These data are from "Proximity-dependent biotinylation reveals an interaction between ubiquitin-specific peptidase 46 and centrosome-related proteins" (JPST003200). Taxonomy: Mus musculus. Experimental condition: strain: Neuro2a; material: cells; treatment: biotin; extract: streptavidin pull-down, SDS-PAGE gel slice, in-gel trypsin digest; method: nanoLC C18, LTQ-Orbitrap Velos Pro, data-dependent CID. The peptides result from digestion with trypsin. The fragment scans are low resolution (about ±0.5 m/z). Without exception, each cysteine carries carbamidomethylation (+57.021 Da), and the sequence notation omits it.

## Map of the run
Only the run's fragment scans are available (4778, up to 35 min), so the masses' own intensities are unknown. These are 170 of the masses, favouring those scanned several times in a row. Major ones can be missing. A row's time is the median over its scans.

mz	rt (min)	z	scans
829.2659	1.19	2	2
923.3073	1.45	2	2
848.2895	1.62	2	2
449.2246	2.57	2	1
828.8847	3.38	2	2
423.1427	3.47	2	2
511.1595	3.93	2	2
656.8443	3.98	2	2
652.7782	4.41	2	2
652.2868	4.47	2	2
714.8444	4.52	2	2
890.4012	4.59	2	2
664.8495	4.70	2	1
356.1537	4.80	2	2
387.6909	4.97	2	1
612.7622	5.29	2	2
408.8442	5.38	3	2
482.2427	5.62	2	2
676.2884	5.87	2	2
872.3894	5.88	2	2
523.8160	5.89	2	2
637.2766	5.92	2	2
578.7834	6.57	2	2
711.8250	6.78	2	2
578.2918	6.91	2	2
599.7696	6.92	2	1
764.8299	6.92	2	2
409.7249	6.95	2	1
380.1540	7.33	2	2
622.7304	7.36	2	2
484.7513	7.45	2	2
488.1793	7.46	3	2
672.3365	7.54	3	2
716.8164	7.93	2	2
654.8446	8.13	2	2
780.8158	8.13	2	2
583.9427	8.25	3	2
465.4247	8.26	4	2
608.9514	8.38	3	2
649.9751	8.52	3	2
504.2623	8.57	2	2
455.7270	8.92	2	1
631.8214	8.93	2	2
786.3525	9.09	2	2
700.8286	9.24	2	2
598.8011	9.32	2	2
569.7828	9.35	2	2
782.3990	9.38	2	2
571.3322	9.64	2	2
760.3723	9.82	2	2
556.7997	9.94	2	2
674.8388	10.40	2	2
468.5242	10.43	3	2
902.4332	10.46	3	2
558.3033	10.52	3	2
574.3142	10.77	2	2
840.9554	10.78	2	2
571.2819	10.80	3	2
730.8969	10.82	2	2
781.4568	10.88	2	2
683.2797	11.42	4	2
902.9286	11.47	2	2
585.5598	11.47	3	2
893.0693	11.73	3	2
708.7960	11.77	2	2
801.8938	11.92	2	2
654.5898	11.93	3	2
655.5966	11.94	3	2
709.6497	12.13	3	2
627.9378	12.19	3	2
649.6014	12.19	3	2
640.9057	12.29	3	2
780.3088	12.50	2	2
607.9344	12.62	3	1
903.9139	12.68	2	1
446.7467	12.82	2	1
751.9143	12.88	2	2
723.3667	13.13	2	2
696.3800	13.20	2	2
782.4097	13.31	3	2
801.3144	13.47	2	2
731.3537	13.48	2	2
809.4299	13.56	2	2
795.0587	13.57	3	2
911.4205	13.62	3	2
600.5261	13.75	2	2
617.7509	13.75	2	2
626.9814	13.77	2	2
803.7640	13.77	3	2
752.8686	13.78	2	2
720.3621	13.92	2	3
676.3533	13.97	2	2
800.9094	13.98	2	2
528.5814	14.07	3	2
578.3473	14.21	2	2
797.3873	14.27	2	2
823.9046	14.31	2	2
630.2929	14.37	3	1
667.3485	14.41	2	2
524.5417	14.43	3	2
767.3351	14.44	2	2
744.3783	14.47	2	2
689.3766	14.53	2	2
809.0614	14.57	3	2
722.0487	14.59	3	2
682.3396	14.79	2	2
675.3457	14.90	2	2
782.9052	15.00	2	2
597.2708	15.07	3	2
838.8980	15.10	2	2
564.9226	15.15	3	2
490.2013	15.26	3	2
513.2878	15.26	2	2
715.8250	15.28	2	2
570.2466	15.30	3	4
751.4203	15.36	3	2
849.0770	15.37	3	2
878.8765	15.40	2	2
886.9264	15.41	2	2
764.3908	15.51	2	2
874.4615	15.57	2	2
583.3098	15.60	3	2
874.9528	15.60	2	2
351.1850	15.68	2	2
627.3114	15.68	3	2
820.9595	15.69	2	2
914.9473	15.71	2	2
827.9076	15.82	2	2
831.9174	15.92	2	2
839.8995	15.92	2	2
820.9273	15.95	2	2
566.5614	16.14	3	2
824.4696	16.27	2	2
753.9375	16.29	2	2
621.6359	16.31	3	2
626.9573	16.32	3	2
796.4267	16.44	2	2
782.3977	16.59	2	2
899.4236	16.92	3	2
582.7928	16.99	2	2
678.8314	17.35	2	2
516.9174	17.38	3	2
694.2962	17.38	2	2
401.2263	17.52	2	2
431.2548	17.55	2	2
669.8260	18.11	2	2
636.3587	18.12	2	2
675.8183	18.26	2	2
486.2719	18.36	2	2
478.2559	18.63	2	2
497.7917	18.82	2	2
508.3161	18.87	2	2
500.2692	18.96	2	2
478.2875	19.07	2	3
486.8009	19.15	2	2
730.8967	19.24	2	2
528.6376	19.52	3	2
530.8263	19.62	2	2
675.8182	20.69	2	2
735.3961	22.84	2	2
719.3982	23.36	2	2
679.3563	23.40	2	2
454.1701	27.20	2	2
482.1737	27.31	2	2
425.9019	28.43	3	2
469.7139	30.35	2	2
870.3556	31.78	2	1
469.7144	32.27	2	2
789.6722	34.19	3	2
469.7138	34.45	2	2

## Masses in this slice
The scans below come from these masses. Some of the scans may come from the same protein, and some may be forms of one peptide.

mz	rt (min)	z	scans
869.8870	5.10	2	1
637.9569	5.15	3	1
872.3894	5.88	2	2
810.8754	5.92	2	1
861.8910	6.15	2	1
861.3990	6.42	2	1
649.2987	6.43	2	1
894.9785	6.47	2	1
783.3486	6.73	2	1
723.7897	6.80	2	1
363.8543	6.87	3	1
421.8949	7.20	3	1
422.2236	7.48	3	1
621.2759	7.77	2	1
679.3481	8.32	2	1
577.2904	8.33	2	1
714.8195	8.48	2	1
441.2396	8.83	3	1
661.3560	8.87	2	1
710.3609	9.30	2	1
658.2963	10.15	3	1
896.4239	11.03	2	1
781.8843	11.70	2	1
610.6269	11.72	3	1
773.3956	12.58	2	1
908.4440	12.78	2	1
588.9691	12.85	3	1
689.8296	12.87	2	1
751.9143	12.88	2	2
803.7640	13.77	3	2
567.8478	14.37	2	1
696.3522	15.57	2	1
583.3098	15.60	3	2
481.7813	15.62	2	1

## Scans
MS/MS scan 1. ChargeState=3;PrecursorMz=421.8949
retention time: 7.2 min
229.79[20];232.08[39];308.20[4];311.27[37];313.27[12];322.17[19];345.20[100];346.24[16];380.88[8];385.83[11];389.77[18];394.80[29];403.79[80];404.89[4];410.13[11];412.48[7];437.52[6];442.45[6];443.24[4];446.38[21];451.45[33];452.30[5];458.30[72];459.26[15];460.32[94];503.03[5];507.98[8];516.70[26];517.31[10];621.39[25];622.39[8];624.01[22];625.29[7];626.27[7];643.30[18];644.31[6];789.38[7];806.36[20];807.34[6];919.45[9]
Annotation:
345.20 → y3
460.32 → b8^2+
403.79 → b7^2+
458.30 → y4
232.08 → y2
311.27 → y5^2+
451.45 → b8-H2O^2+
394.80 → b7-H2O^2+
516.70 → b9^2+
621.39 → y5
806.36 → b7
229.79 → y4^2+
322.17 → b6^2+
643.30 → b6
459.26 → y4 13C
313.27 → b6-H2O^2+
919.45 → b8
622.39 → y5 13C
507.98 → b9-H2O^2+
789.38 → b7-NH3
625.29 → b6-H2O
644.31 → b6 13C
807.34 → b7 13C
443.24 → b4
Top hit: QKADEAYLIGR
Confidence: 99%

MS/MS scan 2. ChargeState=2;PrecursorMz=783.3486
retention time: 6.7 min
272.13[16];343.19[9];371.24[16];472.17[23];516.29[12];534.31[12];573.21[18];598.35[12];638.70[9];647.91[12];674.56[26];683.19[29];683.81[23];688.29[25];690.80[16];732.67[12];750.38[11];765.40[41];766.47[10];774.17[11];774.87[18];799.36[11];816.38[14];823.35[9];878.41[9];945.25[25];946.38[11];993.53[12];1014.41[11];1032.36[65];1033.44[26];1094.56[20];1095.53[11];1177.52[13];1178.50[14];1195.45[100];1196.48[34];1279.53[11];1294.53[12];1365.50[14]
Annotation:
1195.45 → y10
1032.36 → y9
1196.48 → y10 13C
683.19 → y12^2+
1033.44 → y9 13C
945.25 → y8
688.29 → y6
472.17 → y4
1094.56 → b10
573.21 → y5
371.24 → b4
272.13 → b3
1178.50 → y10-NH3
816.38 → y7
1365.50 → y12
1177.52 → y10-H2O
534.31 → b5
598.35 → y10^2+
1294.53 → y11
516.29 → b5-H2O
647.91 → y11^2+
993.53 → b9
750.38 → b7
1279.53 → b12
799.36 → y7-NH3
946.38 → y8 13C
774.17 → precursor-H2O^2+
1095.53 → b10 13C
1014.41 → y9-H2O
878.41 → b8
343.19 → a4
638.70 → y11-H2O^2+
Top hit: TVAVYSEQDTGQMH
Confidence: 99%

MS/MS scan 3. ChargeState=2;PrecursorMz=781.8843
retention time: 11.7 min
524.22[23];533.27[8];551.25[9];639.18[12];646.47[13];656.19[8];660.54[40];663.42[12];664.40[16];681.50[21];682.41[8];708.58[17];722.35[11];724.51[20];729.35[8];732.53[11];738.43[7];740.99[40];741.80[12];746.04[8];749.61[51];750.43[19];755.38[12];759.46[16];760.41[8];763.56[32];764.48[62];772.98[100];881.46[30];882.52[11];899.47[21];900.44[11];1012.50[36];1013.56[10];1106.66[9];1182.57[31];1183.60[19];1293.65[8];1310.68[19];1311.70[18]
Annotation:
772.98 → precursor-H2O^2+
1012.50 → y8
1182.57 → y10
524.22 → y4
899.47 → y7
724.51 → y12^2+
1183.60 → y10 13C
1310.68 → y11
1311.70 → y11 13C
664.40 → b6
759.46 → b7-H2O
639.18 → y5
900.44 → y7 13C
1013.56 → y8 13C
551.25 → b5
1293.65 → y11-NH3
656.19 → y11^2+
533.27 → b5-H2O
Top hit: N(+0.98)HQGLLLM(+15.99)DTTFR
Confidence: 65%
Could also be: NHQ(+0.98)GLLLM(+15.99)DTTFR (35%)
Same sequence; the site is what is uncertain.

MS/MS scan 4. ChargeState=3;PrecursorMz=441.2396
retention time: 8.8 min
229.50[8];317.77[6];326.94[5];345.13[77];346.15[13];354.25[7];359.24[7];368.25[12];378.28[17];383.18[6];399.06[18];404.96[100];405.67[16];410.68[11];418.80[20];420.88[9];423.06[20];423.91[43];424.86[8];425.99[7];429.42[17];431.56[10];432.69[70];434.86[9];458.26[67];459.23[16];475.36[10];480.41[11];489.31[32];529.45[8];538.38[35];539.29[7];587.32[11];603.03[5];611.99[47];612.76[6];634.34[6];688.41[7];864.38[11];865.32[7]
Annotation:
345.13 → y3
432.69 → b7^2+
458.26 → y4
611.99 → y10^2+
538.38 → y9^2+
489.31 → b8^2+
459.23 → y4 13C
368.25 → b6^2+
587.32 → y5
864.38 → b7
480.41 → b8-H2O^2+
529.45 → y9-H2O^2+
688.41 → y6
865.32 → b7 13C
317.77 → b5^2+
634.34 → b5
Top hit: VFRACTELGIR
Confidence: 99%

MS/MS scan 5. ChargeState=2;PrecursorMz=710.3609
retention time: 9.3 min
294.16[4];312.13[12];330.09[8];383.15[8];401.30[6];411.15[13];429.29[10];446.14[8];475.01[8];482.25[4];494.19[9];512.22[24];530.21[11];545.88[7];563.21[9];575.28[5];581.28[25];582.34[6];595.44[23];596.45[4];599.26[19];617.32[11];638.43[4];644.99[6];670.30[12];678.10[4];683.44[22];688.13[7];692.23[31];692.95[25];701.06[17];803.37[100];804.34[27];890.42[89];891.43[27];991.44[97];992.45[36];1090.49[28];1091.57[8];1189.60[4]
Annotation:
803.37 → y7
991.44 → y9
890.42 → y8
992.45 → y9 13C
1090.49 → y10
891.43 → y8 13C
804.34 → y7 13C
512.22 → b5-H2O
595.44 → y11^2+
599.26 → b6-H2O
411.15 → b4-H2O
312.13 → b3-H2O
617.32 → b6
530.21 → b5
429.29 → b4
1091.57 → y10 13C
446.14 → y4 or y8^2+
330.09 → b3
545.88 → y10^2+
401.30 → a4
575.28 → y5
1189.60 → y11
Top hit: ETVVTSPMEGTIR
Confidence: 99%

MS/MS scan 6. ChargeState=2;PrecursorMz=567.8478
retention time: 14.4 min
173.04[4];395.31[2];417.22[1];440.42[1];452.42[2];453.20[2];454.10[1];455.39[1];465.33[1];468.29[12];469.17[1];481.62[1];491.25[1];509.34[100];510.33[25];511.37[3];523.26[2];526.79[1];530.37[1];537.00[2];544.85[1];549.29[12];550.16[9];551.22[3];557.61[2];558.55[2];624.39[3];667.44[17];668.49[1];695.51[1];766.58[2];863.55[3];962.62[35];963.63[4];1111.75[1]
Annotation:
962.62 → b11
667.44 → b8
468.29 → y5
549.29 → y6-H2O
173.04 → y2
963.63 → b11 13C
624.39 → y7
511.37 → b6
863.55 → b10
469.17 → y5 13C
668.49 → b8 13C
Top hit: AIAIAAGVPVVPG
Confidence: 99%

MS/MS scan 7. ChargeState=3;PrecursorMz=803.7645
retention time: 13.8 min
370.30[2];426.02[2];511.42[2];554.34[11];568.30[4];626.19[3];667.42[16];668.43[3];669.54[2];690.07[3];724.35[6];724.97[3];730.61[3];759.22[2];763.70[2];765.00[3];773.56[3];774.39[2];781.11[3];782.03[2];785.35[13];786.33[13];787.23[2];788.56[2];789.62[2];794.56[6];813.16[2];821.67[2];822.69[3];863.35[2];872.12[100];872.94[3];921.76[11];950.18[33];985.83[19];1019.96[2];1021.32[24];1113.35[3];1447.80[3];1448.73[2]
Compared with scan 6, the neutral mass is about 1274.59 Da heavier. The peaks in common include scan 6's b6 and b8. Moved by the same mass: scan 6's y2 to 1447.80 (y14 here).
Annotation:
872.12 → y17^2+
950.18 → y19^2+
1021.32 → y21^2+
985.83 → y20^2+
667.42 → b8
921.76 → y18^2+
724.35 → y14^2+
568.30 → b7
1447.80 → y14
765.00 → y15-H2O^2+
1113.35 → y23^2+
668.43 → b8 13C
759.22 → b17^2+
511.42 → b6
1448.73 → y14 13C
Top hit: AIAIAAGVPVVPGTDSPISSLHEAH
Confidence: 90%

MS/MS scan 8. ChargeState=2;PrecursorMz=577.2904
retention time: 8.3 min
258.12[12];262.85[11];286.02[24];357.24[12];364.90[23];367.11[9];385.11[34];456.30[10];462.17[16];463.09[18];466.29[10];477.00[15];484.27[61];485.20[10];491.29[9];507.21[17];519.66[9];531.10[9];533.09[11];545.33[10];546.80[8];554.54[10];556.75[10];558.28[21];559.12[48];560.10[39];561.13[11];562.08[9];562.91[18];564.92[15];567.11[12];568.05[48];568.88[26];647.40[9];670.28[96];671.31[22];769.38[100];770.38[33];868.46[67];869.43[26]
Annotation:
769.38 → y7
670.28 → y6
868.46 → y8
484.27 → b5
568.05 → precursor-H2O^2+
385.11 → b4
770.38 → y7 13C
869.43 → y8 13C
286.02 → b3
671.31 → y6 13C
507.21 → y5
258.12 → a3
357.24 → a4
456.30 → a5
466.29 → b5-H2O
485.20 → b5 13C
491.29 → y9^2+
367.11 → b4-H2O
647.40 → b6
Top hit: N(+0.98)GIVVYTDGSK
Confidence: 98%

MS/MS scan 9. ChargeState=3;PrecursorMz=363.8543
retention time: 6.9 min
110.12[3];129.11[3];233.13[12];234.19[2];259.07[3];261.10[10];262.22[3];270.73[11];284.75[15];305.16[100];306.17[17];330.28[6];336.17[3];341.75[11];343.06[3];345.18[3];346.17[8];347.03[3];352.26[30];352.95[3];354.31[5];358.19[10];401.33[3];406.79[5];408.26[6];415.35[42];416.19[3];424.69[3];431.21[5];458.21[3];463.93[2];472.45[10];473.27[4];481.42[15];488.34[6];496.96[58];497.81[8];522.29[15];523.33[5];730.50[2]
Annotation:
496.96 → y8^2+
415.35 → y7^2+ or b7^2+
284.75 → b5^2+
522.29 → y4
233.13 → a2
341.75 → b6^2+
472.45 → b8^2+
358.19 → precursor-H2O^3+
261.10 → y2 or b2
330.28 → y5^2+
408.26 → y3
523.33 → y4 13C
431.21 → b4
110.12 → imm. H
129.11 → y1-H2O
Top hit: PYVAHNFNK
Confidence: 99%

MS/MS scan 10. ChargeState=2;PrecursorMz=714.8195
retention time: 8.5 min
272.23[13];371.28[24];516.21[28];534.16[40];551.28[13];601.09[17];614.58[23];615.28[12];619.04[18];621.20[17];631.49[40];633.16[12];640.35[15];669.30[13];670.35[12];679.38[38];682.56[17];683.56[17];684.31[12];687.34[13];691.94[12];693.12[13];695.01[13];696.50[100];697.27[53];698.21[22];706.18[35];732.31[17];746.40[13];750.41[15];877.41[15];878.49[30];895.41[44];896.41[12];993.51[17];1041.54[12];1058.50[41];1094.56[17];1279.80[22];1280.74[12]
Relative to scan 2, the neutral mass is about 137.06 Da lighter. Recurring here: scan 2's b3, b4, b7, b8, b9 and b10. Moved by the same mass: that scan's y6 to 551.28 (y5 here), y7 to 679.38 (y6 here), y9 to 895.41 (y8 here), y10 to 1058.50 (y9 here).
Annotation:
895.41 → y8
1058.50 → y9
534.16 → b5 or y5-NH3
679.38 → y6
706.18 → precursor-H2O^2+
878.49 → b8
371.28 → b4
993.51 → b9
1094.56 → b10
877.41 → y8-H2O
750.41 → b7
272.23 → b3
551.28 → y5
1041.54 → y9-NH3
896.41 → y8 13C
Top hit: TVAVYSEQDTGQM
Confidence: 99%

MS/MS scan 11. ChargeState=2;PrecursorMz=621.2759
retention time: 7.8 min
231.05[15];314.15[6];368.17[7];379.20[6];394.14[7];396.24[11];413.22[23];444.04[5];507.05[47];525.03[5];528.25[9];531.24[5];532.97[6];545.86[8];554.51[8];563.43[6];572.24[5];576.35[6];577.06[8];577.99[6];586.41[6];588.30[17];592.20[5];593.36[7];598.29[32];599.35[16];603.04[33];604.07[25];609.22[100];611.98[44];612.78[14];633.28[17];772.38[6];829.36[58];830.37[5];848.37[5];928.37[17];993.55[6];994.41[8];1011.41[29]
Annotation:
609.22 → y5
829.36 → y7
611.98 → precursor-H2O^2+
1011.41 → b10
413.22 → b5
928.37 → y8
633.28 → b7
231.05 → y2
396.24 → b5-NH3
994.41 → b10-NH3
394.14 → y3
772.38 → y6
314.15 → b4
993.55 → b10-H2O
592.20 → y5-NH3
848.37 → b9
Top hit: GANAVGYTNYPD
Confidence: 99%

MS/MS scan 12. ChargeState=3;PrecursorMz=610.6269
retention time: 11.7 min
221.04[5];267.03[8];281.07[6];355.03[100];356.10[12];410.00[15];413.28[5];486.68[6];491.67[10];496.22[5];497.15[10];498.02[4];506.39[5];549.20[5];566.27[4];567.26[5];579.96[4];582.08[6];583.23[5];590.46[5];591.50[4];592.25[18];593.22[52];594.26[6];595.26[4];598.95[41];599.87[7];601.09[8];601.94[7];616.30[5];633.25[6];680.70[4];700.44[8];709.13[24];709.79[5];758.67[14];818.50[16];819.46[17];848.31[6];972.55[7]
Against scan 11, the neutral mass is about 588.32 Da heavier. Shared peaks include that scan's b5, b7 and b9. Moved by the same mass: that scan's y2 to 819.46 (y7 here).
Annotation:
598.95 → y10^2+
709.13 → y12^2+
819.46 → y7
410.00 → y7^2+
758.67 → y13^2+
497.15 → b10-H2O^2+
491.67 → y8^2+
633.25 → b7
848.31 → b9
413.28 → b5
616.30 → b7-NH3
506.39 → b10^2+
680.70 → y11^2+
Top hit: GANAVGYTNYPDN(+0.98)VVFK
Confidence: 80%
Could also be: something else (20%)

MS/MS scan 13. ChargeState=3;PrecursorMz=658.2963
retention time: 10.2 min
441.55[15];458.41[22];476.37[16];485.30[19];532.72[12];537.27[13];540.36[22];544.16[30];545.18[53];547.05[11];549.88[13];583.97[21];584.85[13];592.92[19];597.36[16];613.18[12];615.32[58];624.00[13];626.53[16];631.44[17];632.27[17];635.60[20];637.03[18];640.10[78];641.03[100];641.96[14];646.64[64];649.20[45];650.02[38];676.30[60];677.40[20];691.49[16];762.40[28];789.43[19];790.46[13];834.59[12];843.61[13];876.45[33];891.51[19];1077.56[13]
Annotation:
676.30 → y5
649.20 → b12^2+
876.45 → y7
540.36 → b10-H2O^2+
677.40 → y5 13C
485.30 → b9^2+
592.92 → b11^2+
789.43 → y6
476.37 → b9-H2O^2+
441.55 → b8^2+
843.61 → b15^2+
Top hit: DDNQHSNASQSLCDIIR
Confidence: 90%

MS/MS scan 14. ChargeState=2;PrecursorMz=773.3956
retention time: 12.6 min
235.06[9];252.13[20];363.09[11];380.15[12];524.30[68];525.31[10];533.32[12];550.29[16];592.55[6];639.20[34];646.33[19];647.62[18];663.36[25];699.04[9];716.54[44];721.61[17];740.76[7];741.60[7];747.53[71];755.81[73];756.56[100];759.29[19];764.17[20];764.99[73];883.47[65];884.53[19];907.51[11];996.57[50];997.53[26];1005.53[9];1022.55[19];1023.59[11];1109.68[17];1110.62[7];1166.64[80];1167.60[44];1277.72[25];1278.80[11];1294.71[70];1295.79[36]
Annotation:
1166.64 → y10
1294.71 → y11
524.30 → y4
883.47 → y7
996.57 → y8
716.54 → y12^2+
1167.60 → y10 13C
1295.79 → y11 13C
639.20 → y5
997.53 → y8 13C
663.36 → b6
1277.72 → y11-NH3
252.13 → b2
764.17 → precursor-H2O^2+
1022.55 → b9
646.33 → b6-NH3
884.53 → y7 13C
1109.68 → y9
550.29 → b5
380.15 → b3
533.32 → b5-NH3
907.51 → b8
1023.59 → b9 13C
1278.80 → y11-NH3 13C
363.09 → b3-NH3
525.31 → y4 13C
235.06 → b2-NH3
1005.53 → b9-NH3
1110.62 → y9 13C
Top hit: NHQGLLLMDTTFR
Confidence: 99%

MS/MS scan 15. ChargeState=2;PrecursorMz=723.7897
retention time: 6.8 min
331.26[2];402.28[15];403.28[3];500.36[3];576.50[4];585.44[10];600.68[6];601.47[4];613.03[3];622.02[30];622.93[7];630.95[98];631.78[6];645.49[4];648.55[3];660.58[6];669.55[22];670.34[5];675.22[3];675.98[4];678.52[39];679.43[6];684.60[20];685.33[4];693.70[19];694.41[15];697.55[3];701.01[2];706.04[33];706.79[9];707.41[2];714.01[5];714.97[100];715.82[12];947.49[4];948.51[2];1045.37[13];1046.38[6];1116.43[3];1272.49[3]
Annotation: nothing assigned
Top hit: no reliable match

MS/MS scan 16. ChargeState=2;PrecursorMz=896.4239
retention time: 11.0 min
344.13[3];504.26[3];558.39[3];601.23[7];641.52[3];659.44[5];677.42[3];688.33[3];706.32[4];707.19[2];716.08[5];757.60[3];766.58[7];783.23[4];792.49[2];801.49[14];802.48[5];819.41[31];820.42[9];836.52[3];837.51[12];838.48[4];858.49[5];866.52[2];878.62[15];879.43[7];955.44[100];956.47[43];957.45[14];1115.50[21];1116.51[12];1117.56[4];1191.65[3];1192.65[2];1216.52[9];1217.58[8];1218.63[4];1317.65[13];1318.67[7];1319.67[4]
Annotation:
955.44 → y8
956.47 → y8 13C
819.41 → b7-H2O
1115.50 → y9
1317.65 → y11
837.51 → b7
1116.51 → y9 13C
820.42 → b7-H2O 13C
1216.52 → y10
1217.58 → y10 13C
601.23 → y5
1318.67 → y11 13C
766.58 → y13^2+
858.49 → y7
716.08 → y12^2+
838.48 → b7 13C
1191.65 → b10
344.13 → b3-H2O
504.26 → y4
677.42 → b6
1192.65 → b10 13C
Top hit: FITITTCPPCPEAER
Confidence: 99%

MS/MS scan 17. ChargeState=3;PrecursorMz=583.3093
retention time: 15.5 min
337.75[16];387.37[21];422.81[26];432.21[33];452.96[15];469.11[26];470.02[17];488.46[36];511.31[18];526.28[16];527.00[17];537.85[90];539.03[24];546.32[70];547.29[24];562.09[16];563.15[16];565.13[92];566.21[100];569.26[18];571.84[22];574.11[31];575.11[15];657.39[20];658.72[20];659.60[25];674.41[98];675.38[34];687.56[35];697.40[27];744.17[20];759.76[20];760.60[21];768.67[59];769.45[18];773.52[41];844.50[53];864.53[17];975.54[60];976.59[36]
Annotation:
674.41 → y6
537.85 → b10^2+
546.32 → y5
975.54 → b9
768.67 → y14^2+
844.50 → b8
773.52 → y7
488.46 → b9^2+
976.59 → b9 13C
687.56 → b13^2+
675.38 → y6 13C
432.21 → y4
697.40 → b7
422.81 → b8^2+
547.29 → y5 13C
387.37 → y7^2+
744.17 → b14^2+
657.39 → y6-NH3
569.26 → b6
526.28 → y9^2+
337.75 → y6^2+
452.96 → y8^2+
Top hit: IVGDLAQFMVQNGLSR
Confidence: 99%

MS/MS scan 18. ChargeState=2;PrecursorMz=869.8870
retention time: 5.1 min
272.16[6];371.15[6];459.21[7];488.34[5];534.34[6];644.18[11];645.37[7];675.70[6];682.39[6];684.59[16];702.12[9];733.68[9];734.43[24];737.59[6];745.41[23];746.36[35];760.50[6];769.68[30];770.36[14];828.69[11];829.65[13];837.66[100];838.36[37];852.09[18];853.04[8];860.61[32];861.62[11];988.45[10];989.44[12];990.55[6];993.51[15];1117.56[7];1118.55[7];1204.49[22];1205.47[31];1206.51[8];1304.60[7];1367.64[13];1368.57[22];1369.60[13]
Against scan 2, the neutral mass is about 173.08 Da heavier. The peaks in common include scan 2's b3, b4, b5 and b9. Shifted by that mass: scan 2's y5 to 746.36 (y6 here), y7 to 989.44 (y8 here), y8 to 1118.55 (y9 here), y9 to 1205.47 (y10 here), y10 to 1368.57 (y11 here).
Annotation:
746.36 → y6
860.61 → precursor-H2O^2+
1205.47 → y10
769.68 → y13^2+
734.43 → y12^2+
1368.57 → y11
993.51 → b9
1369.60 → y11 13C
989.44 → y8
1206.51 → y10 13C
1118.55 → y9
459.21 → y3
990.55 → y8 13C
371.15 → b4
272.16 → b3
534.34 → b5
Top hit: TVAVYSEQDTGQ(+0.98)M(+15.99)HR
Confidence: 70%
Could also be: TVAVYSEQ(+0.98)DTGQM(+15.99)HR (20%)
Same sequence; the site is what is uncertain.

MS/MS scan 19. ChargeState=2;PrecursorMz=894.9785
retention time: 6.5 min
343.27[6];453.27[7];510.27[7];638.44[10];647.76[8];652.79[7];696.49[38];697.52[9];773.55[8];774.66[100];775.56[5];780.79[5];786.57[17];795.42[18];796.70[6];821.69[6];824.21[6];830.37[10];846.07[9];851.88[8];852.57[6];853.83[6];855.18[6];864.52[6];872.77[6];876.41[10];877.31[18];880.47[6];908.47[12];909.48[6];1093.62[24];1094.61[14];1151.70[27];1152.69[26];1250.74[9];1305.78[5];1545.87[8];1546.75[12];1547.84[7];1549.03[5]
Annotation:
774.66 → y14^2+
696.49 → y6
1151.70 → y10
1093.62 → b10
1094.61 → b10 13C
638.44 → b6
1250.74 → y11
697.52 → y6 13C
773.55 → b14^2+
1545.87 → b14
453.27 → y4-H2O
343.27 → y3
Top hit: IQPAEVPDKDPQQVPK
Confidence: 90%

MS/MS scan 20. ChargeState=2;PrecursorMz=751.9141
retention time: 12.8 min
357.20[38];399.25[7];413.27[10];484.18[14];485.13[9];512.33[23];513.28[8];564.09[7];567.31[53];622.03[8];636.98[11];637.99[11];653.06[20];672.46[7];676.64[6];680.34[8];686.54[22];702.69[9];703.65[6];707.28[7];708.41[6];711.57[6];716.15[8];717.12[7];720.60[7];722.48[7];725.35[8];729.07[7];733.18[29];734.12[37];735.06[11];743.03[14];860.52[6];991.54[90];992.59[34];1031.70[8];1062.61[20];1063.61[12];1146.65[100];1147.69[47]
Annotation:
1146.65 → b11
991.54 → y9
567.31 → y5-H2O
1147.69 → b11 13C
357.20 → y3
992.59 → y9 13C
512.33 → b5
686.54 → b13^2+
1062.61 → y10
653.06 → y12^2+
743.03 → precursor-H2O^2+
1063.61 → y10 13C
413.27 → a4
702.69 → y13^2+
1031.70 → b10
680.34 → b7
513.28 → b5 13C
722.48 → y6
Top hit: VVEIAPATHLDPQL
Confidence: 99%

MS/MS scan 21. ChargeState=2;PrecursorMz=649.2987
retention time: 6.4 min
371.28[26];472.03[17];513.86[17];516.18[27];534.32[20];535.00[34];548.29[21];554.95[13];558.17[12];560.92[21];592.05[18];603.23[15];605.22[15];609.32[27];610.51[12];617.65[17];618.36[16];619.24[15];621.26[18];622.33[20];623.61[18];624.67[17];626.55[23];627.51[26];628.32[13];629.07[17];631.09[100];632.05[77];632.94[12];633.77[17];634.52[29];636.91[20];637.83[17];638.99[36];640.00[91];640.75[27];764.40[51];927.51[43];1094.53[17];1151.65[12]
Relative to scan 10, this peptide measures about 131.04 Da lighter. The peaks in common include that scan's b4 and b10. Moved by the same mass: scan 10's y6 to 548.29 (y5 here), y8 to 764.40 (y7 here), y9 to 927.51 (y8 here).
Annotation:
640.00 → precursor-H2O^2+
764.40 → y7
927.51 → y8
371.28 → b4
548.29 → y5
534.32 → b5
621.26 → b6
1094.53 → b10
1151.65 → b11
Top hit: TVAVYSEQDTGQ
Confidence: 99%

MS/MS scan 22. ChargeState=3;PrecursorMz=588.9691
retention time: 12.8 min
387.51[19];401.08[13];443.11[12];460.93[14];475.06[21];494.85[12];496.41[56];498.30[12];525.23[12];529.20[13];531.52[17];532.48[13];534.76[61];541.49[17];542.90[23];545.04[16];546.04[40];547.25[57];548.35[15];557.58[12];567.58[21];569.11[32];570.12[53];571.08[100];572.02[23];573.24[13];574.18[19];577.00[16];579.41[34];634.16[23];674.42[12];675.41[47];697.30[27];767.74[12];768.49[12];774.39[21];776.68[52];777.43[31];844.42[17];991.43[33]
Relative to scan 17, the neutral mass is about 16.98 Da heavier. The peaks in common include scan 17's b7 and b8. Shifted by that mass, divided by the ion's charge: scan 17's b10^2+ to 546.04, y9^2+ to 534.76, y14^2+ to 776.68.
Annotation:
534.76 → y9^2+
547.25 → y5
496.41 → b9^2+
776.68 → y14^2+
675.41 → y6
546.04 → b10^2+
991.43 → b9
697.30 → b7
634.16 → y11^2+
774.39 → y7
844.42 → b8
548.35 → y5 13C
529.20 → y5-H2O
498.30 → b5
Top hit: IVGDLAQFM(+15.99)VQN(+0.98)GLSR
Confidence: 95%

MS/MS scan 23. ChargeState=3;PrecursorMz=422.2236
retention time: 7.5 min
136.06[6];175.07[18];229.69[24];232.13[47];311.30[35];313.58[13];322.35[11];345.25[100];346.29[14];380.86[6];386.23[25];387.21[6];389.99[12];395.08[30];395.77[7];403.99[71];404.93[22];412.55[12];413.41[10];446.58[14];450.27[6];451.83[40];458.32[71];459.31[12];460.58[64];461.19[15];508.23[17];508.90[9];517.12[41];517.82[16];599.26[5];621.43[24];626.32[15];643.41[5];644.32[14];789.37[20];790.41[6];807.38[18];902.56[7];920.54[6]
Compared with scan 1, the neutral mass is about 0.99 Da heavier. The peaks in common include scan 1's b8^2+, b9^2+, y2, y3, y4, y4^2+, y5 and y5^2+.
Annotation:
345.25 → y3
403.99 → b7^2+
458.32 → y4
460.58 → b8^2+
232.13 → y2
517.12 → b9^2+
451.83 → b8-H2O^2+
311.30 → y5^2+
621.43 → y5
229.69 → y4^2+
789.37 → b7-H2O
807.38 → b7
175.07 → y1
508.23 → b9-H2O^2+
626.32 → b6-H2O
644.32 → b6
313.58 → b6-H2O^2+
459.31 → y4 13C
902.56 → b8-H2O
920.54 → b8
790.41 → b7-H2O 13C
136.06 → imm. Y
Top hit: Q(+0.98)KADEAYLIGR
Confidence: 90%

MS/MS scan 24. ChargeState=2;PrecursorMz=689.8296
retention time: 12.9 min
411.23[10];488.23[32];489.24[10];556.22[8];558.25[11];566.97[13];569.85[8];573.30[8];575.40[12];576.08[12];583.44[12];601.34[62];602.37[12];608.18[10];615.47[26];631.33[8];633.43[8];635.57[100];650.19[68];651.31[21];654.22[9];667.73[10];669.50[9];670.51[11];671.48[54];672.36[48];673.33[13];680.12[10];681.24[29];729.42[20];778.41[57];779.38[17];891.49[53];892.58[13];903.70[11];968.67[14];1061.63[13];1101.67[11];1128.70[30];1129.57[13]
Annotation:
650.19 → y6
601.34 → b6
778.41 → y7
891.49 → y8
488.23 → b5
1128.70 → b11
615.47 → b12^2+
651.31 → y6 13C
729.42 → b7
779.38 → y7 13C
968.67 → b10
1129.57 → b11 13C
892.58 → y8 13C
566.97 → y11^2+
1061.63 → y10
602.37 → b6 13C
489.24 → b5 13C
411.23 → y3
633.43 → y6-NH3
Top hit: DMAGLLKPAACTM
Confidence: 99%

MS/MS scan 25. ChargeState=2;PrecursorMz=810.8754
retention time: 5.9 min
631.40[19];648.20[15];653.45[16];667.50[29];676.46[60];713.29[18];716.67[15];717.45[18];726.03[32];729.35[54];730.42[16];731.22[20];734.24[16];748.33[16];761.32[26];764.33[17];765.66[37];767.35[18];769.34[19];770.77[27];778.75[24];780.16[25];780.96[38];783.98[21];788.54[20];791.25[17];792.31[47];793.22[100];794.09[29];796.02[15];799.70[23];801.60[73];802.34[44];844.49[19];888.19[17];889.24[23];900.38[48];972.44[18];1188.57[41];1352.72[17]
Annotation:
801.60 → precursor-H2O^2+
676.46 → y11^2+
729.35 → y6
1188.57 → y10
726.03 → y12^2+
761.32 → y13^2+
631.40 → b6-H2O
844.49 → y7
972.44 → y8
730.42 → y6 13C
Top hit: VAVYSEQDTGQMHR
Confidence: 99%

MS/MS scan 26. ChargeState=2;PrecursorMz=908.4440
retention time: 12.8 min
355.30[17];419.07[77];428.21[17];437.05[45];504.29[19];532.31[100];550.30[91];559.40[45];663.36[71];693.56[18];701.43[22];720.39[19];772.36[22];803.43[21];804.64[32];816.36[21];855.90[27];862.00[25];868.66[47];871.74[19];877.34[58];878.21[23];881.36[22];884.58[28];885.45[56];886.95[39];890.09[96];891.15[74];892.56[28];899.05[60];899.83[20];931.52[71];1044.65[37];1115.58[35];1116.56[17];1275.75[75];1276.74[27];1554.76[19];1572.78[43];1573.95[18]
Annotation:
1275.75 → y12
931.52 → y9
899.05 → precursor-H2O^2+
885.45 → b8
1572.78 → b15
1044.65 → y10
1115.58 → y11
1276.74 → y12 13C
701.43 → b6 or y7
772.36 → b7
816.36 → y8
1554.76 → b15-H2O
1573.95 → b15 13C
428.21 → b4
355.30 → y3-H2O
1116.56 → y11 13C
Top hit: IQDALCALDDSGALEPK
Confidence: 99%

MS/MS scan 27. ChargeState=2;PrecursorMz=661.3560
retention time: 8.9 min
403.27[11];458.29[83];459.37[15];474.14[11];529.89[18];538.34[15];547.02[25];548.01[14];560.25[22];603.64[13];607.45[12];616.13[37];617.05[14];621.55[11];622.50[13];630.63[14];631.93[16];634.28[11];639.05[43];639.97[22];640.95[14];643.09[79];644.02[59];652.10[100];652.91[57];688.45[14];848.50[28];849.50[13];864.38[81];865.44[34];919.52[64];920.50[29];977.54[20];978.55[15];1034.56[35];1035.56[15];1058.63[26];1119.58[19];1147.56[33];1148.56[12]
Same neutral mass as scan 4, in a different charge state and at about the same time. Recurring here: scan 4's b5, b7, y4, y6 and y9^2+.
Annotation:
652.10 → precursor-H2O^2+
458.29 → y4
864.38 → b7
919.52 → y8
1034.56 → b9
865.44 → b7 13C
1147.56 → b10
920.50 → y8 13C
848.50 → y7
1058.63 → y9-NH3
977.54 → b8
459.37 → y4 13C
1035.56 → b9 13C
978.55 → b8 13C
538.34 → y9^2+
688.45 → y6
849.50 → y7 13C
1148.56 → b10 13C
634.28 → b5
403.27 → b3
Top hit: VFRACTELGIR
Confidence: 99%

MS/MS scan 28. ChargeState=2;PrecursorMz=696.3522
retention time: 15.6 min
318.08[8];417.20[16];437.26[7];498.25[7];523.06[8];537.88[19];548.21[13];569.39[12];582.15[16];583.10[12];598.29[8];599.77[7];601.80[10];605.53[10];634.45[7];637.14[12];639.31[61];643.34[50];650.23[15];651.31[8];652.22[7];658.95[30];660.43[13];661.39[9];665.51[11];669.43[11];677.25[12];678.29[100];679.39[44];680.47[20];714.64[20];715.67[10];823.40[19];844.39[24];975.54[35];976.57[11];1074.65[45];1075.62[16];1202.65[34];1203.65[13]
Relative to scan 17, the neutral mass is about 356.22 Da lighter. Recurring here: scan 17's b6, b8 and b9. Shifted by that mass: that scan's y6 to 318.08 (y3 here), y7 to 417.20 (y4 here).
Annotation:
678.29 → y6-NH3
1074.65 → b10
679.39 → y6-NH3 13C
975.54 → b9
1202.65 → b11
844.39 → b8
823.40 → y7
417.20 → y4
1075.62 → b10 13C
548.21 → y5
1203.65 → b11 13C
569.39 → b6
669.43 → a7
976.57 → b9 13C
318.08 → y3
498.25 → b5
Top hit: IVGDLAQFMVQNG
Confidence: 99%

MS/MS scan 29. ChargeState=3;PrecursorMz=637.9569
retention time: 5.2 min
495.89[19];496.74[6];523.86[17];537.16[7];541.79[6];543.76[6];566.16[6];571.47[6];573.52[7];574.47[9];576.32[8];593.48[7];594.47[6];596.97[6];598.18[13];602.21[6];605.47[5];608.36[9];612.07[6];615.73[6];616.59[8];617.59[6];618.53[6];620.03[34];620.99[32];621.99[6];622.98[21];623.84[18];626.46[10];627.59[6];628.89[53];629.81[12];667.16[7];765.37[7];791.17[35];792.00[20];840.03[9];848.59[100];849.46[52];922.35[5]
Annotation:
848.59 → y16^2+
791.17 → y15^2+
495.89 → y9^2+
574.47 → b11^2+
840.03 → b16^2+
667.16 → b6
765.37 → y7
537.16 → y5
922.35 → b9
Top hit: SQ(+0.98)DPTHPSAPQEVTDSSK
Confidence: 60%
Could also be: SQDPTHPSAPQ(+0.98)EVTDSSK (5%); something else (35%)
Same sequence; the site is what is uncertain.

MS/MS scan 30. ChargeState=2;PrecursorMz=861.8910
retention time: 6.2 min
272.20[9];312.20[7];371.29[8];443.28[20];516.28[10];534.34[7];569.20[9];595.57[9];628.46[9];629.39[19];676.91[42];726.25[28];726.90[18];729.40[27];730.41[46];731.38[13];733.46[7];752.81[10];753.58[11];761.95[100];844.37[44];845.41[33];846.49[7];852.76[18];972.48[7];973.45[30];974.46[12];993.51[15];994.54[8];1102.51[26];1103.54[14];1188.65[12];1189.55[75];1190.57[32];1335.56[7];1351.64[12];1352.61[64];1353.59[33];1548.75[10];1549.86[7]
Compared with scan 2, the neutral mass is about 157.08 Da heavier. Recurring here: that scan's b3, b4, b5 and b9. Moved by the same mass: scan 2's y4 to 629.39 (y5 here), y5 to 730.41 (y6 here), y6 to 845.41 (y7 here), y7 to 973.45 (y8 here), y8 to 1102.51 (y9 here).
Annotation:
761.95 → y13^2+
1189.55 → y10
1352.61 → y11
730.41 → y6
676.91 → y11^2+
1353.59 → y11 13C
845.41 → y7
1190.57 → y10 13C
973.45 → y8
726.25 → y12^2+
1102.51 → y9
443.28 → y3
629.39 → y5
852.76 → precursor-H2O^2+
993.51 → b9
1103.54 → y9 13C
731.38 → y6 13C
974.46 → y8 13C
516.28 → b5-H2O
1548.75 → b14
272.20 → b3
595.57 → y10^2+
994.54 → b9 13C
371.29 → b4
1335.56 → y11-NH3
312.20 → y2
1549.86 → b14 13C
534.34 → b5
846.49 → y7 13C
733.46 → b7-NH3
Top hit: TVAVYSEQDTGQ(+0.98)MHR
Confidence: 75%
Could also be: TVAVYSEQ(+0.98)DTGQMHR (20%)
Same sequence; the site is what is uncertain.

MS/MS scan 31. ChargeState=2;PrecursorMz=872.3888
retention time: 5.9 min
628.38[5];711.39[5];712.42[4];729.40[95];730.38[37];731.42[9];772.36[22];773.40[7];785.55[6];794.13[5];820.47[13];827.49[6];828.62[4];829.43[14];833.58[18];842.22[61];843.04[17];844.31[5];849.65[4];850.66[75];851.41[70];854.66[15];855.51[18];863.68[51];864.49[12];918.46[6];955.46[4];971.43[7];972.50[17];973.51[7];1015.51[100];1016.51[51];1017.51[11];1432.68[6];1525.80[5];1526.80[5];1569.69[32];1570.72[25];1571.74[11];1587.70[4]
Annotation:
1015.51 → b9
729.40 → y6
1016.51 → b9 13C
863.68 → precursor-H2O^2+
730.38 → y6 13C
1569.69 → b14
1570.72 → b14 13C
772.36 → b7
972.50 → y8
773.40 → b7 13C
973.51 → y8 13C
827.49 → y7-NH3
785.55 → b14^2+
1432.68 → b13
628.38 → y5
844.31 → y7
711.39 → y6-H2O
1526.80 → y13-H2O 13C
1525.80 → y13-H2O
955.46 → y8-NH3
Top hit: TVAVYSEQDTGQMHR with a sodium ion in place of a proton (+21.982 Da); the site is not settled
Confidence: 40%
Could also be: something else (60%)

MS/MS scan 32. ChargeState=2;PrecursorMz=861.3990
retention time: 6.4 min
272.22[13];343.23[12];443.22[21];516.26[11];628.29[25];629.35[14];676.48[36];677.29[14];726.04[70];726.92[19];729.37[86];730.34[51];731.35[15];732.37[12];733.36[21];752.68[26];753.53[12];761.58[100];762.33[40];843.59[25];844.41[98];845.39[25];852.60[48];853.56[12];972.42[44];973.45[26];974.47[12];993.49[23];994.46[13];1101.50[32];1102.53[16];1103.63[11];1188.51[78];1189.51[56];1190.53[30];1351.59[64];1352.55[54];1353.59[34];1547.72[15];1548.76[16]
Against scan 25, the neutral mass is about 101.05 Da heavier. Shared peaks include scan 25's y6, y7, y8, y10, y11^2+, y12^2+ and y13^2+.
Annotation:
761.58 → y13^2+
844.41 → y7
729.37 → y6
1188.51 → y10
726.04 → y12^2+
1351.59 → y11
1189.51 → y10 13C
1352.55 → y11 13C
730.34 → y6 13C
852.60 → precursor-H2O^2+
972.42 → y8
676.48 → y11^2+
1101.50 → y9
973.45 → y8 13C
628.29 → y5
845.39 → y7 13C
993.49 → b9
443.22 → y3
733.36 → b7-NH3
1102.53 → y9 13C
1548.76 → b14 13C
1547.72 → b14
994.46 → b9 13C
272.22 → b3
343.23 → a4
516.26 → b5-H2O
Top hit: TVAVYSEQDTGQMHR
Confidence: 99%

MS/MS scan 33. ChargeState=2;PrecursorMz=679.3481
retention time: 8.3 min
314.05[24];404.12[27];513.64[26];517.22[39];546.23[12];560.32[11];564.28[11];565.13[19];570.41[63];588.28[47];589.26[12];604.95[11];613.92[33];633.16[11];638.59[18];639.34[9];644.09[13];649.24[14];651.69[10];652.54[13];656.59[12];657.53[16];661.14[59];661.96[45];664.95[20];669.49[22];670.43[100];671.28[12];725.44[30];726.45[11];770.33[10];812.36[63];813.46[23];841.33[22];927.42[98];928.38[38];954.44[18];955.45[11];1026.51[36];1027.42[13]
Annotation:
670.43 → precursor-H2O^2+
927.42 → y8
812.36 → y7
570.41 → y10^2+
588.28 → y5
517.22 → y4
928.38 → y8 13C
1026.51 → y9
613.92 → y11^2+
725.44 → y6
404.12 → y3
513.64 → y9^2+
314.05 → b3-H2O
813.46 → y7 13C
841.33 → b8
954.44 → b9
1027.42 → y9 13C
589.26 → y5 13C
546.23 → b5
726.45 → y6 13C
633.16 → b6
955.45 → b9 13C
770.33 → b7
Top hit: MSIVDSHALTQR
Confidence: 99%

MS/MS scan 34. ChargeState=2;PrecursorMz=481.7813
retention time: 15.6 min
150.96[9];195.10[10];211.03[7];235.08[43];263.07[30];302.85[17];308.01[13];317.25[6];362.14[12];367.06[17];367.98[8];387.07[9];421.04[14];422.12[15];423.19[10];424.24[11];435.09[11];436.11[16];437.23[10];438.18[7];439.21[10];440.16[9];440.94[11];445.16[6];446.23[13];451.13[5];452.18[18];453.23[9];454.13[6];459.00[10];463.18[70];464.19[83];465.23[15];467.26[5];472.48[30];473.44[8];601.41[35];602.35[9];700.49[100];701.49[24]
Annotation:
700.49 → y6
235.08 → a2
601.41 → y5
472.48 → precursor-H2O^2+
263.07 → b2
701.49 → y6 13C
362.14 → b3
424.24 → y7^2+
602.35 → y5 13C
Top hit: DFVDLIIK
Confidence: 40%
Could also be: something else (60%)

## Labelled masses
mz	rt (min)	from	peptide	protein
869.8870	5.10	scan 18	TVAVYSEQDTGQ(+0.98)M(+15.99)HR (site uncertain)	Pc
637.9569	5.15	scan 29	SQ(+0.98)DPTHPSAPQEVTDSSK (uncertain)	Ppp6r1, if the peptide is right
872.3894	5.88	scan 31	TVAVYSEQDTGQMHR, carrying a sodium ion in place of a proton (+21.982 Da) at an undetermined site (only a guess)	Pc, if the peptide is right
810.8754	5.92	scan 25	VAVYSEQDTGQMHR	Pc
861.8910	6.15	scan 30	TVAVYSEQDTGQ(+0.98)MHR (site uncertain)	Pc
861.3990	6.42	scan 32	TVAVYSEQDTGQMHR	Pc
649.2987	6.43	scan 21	TVAVYSEQDTGQ	Pc
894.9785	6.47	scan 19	IQPAEVPDKDPQQVPK	Snx19
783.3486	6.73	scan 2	TVAVYSEQDTGQMH	Pc
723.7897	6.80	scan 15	unknown	-
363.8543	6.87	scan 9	PYVAHNFNK	Pc
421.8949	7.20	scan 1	QKADEAYLIGR	Pc
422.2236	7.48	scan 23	Q(+0.98)KADEAYLIGR	Pc
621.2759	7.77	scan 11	GANAVGYTNYPD	Pc
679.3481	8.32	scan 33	MSIVDSHALTQR	Snx19
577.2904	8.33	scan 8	N(+0.98)GIVVYTDGSK	gag-pol
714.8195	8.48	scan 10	TVAVYSEQDTGQM	Pc
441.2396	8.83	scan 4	VFRACTELGIR	Pc
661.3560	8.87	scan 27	VFRACTELGIR	Pc
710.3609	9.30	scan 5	ETVVTSPMEGTIR	Pc
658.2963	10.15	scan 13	DDNQHSNASQSLCDIIR	Ppp6r1
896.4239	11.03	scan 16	FITITTCPPCPEAER	Snx19
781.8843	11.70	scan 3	N(+0.98)HQGLLLM(+15.99)DTTFR (site uncertain)	Pc
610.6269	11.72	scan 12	GANAVGYTNYPDN(+0.98)VVFK (uncertain)	Pc, if the peptide is right
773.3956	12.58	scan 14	NHQGLLLMDTTFR	Pc
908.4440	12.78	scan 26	IQDALCALDDSGALEPK	Snx19
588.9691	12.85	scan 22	IVGDLAQFM(+15.99)VQN(+0.98)GLSR	Pc
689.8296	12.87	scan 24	DMAGLLKPAACTM	Pc
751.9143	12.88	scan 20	VVEIAPATHLDPQL	Pc
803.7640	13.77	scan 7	AIAIAAGVPVVPGTDSPISSLHEAH	Pc
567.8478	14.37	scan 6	AIAIAAGVPVVPG	Pc
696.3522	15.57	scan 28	IVGDLAQFMVQNG	Pc
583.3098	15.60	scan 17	IVGDLAQFMVQNGLSR	Pc
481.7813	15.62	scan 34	DFVDLIIK (only a guess)	Ppp6r3, if the peptide is right

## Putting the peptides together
- Scans 1, 2, 3, 4, 5, 6, 7, 9, 10, 11, 14, 17, 18, 20, 21, 22, 23, 24, 25, 27, 28, 30 and 32: 17 peptides of Pyruvate carboxylase, mitochondrial (Pc, Q05920). These scans cover residues 52-88, 157-181, 274-287, 559-571, 592-600, 645-656, 742-754, 913-928 and 1146-1158 of its 1178 residues. Scans 12 and 31 may belong here too.
- Scans 16, 19, 26 and 33: 4 peptides of Sorting nexin-19 (Snx19, Q6P4T1). These scans cover residues 82-96, 146-157, 402-418 and 782-797 of its 997 residues.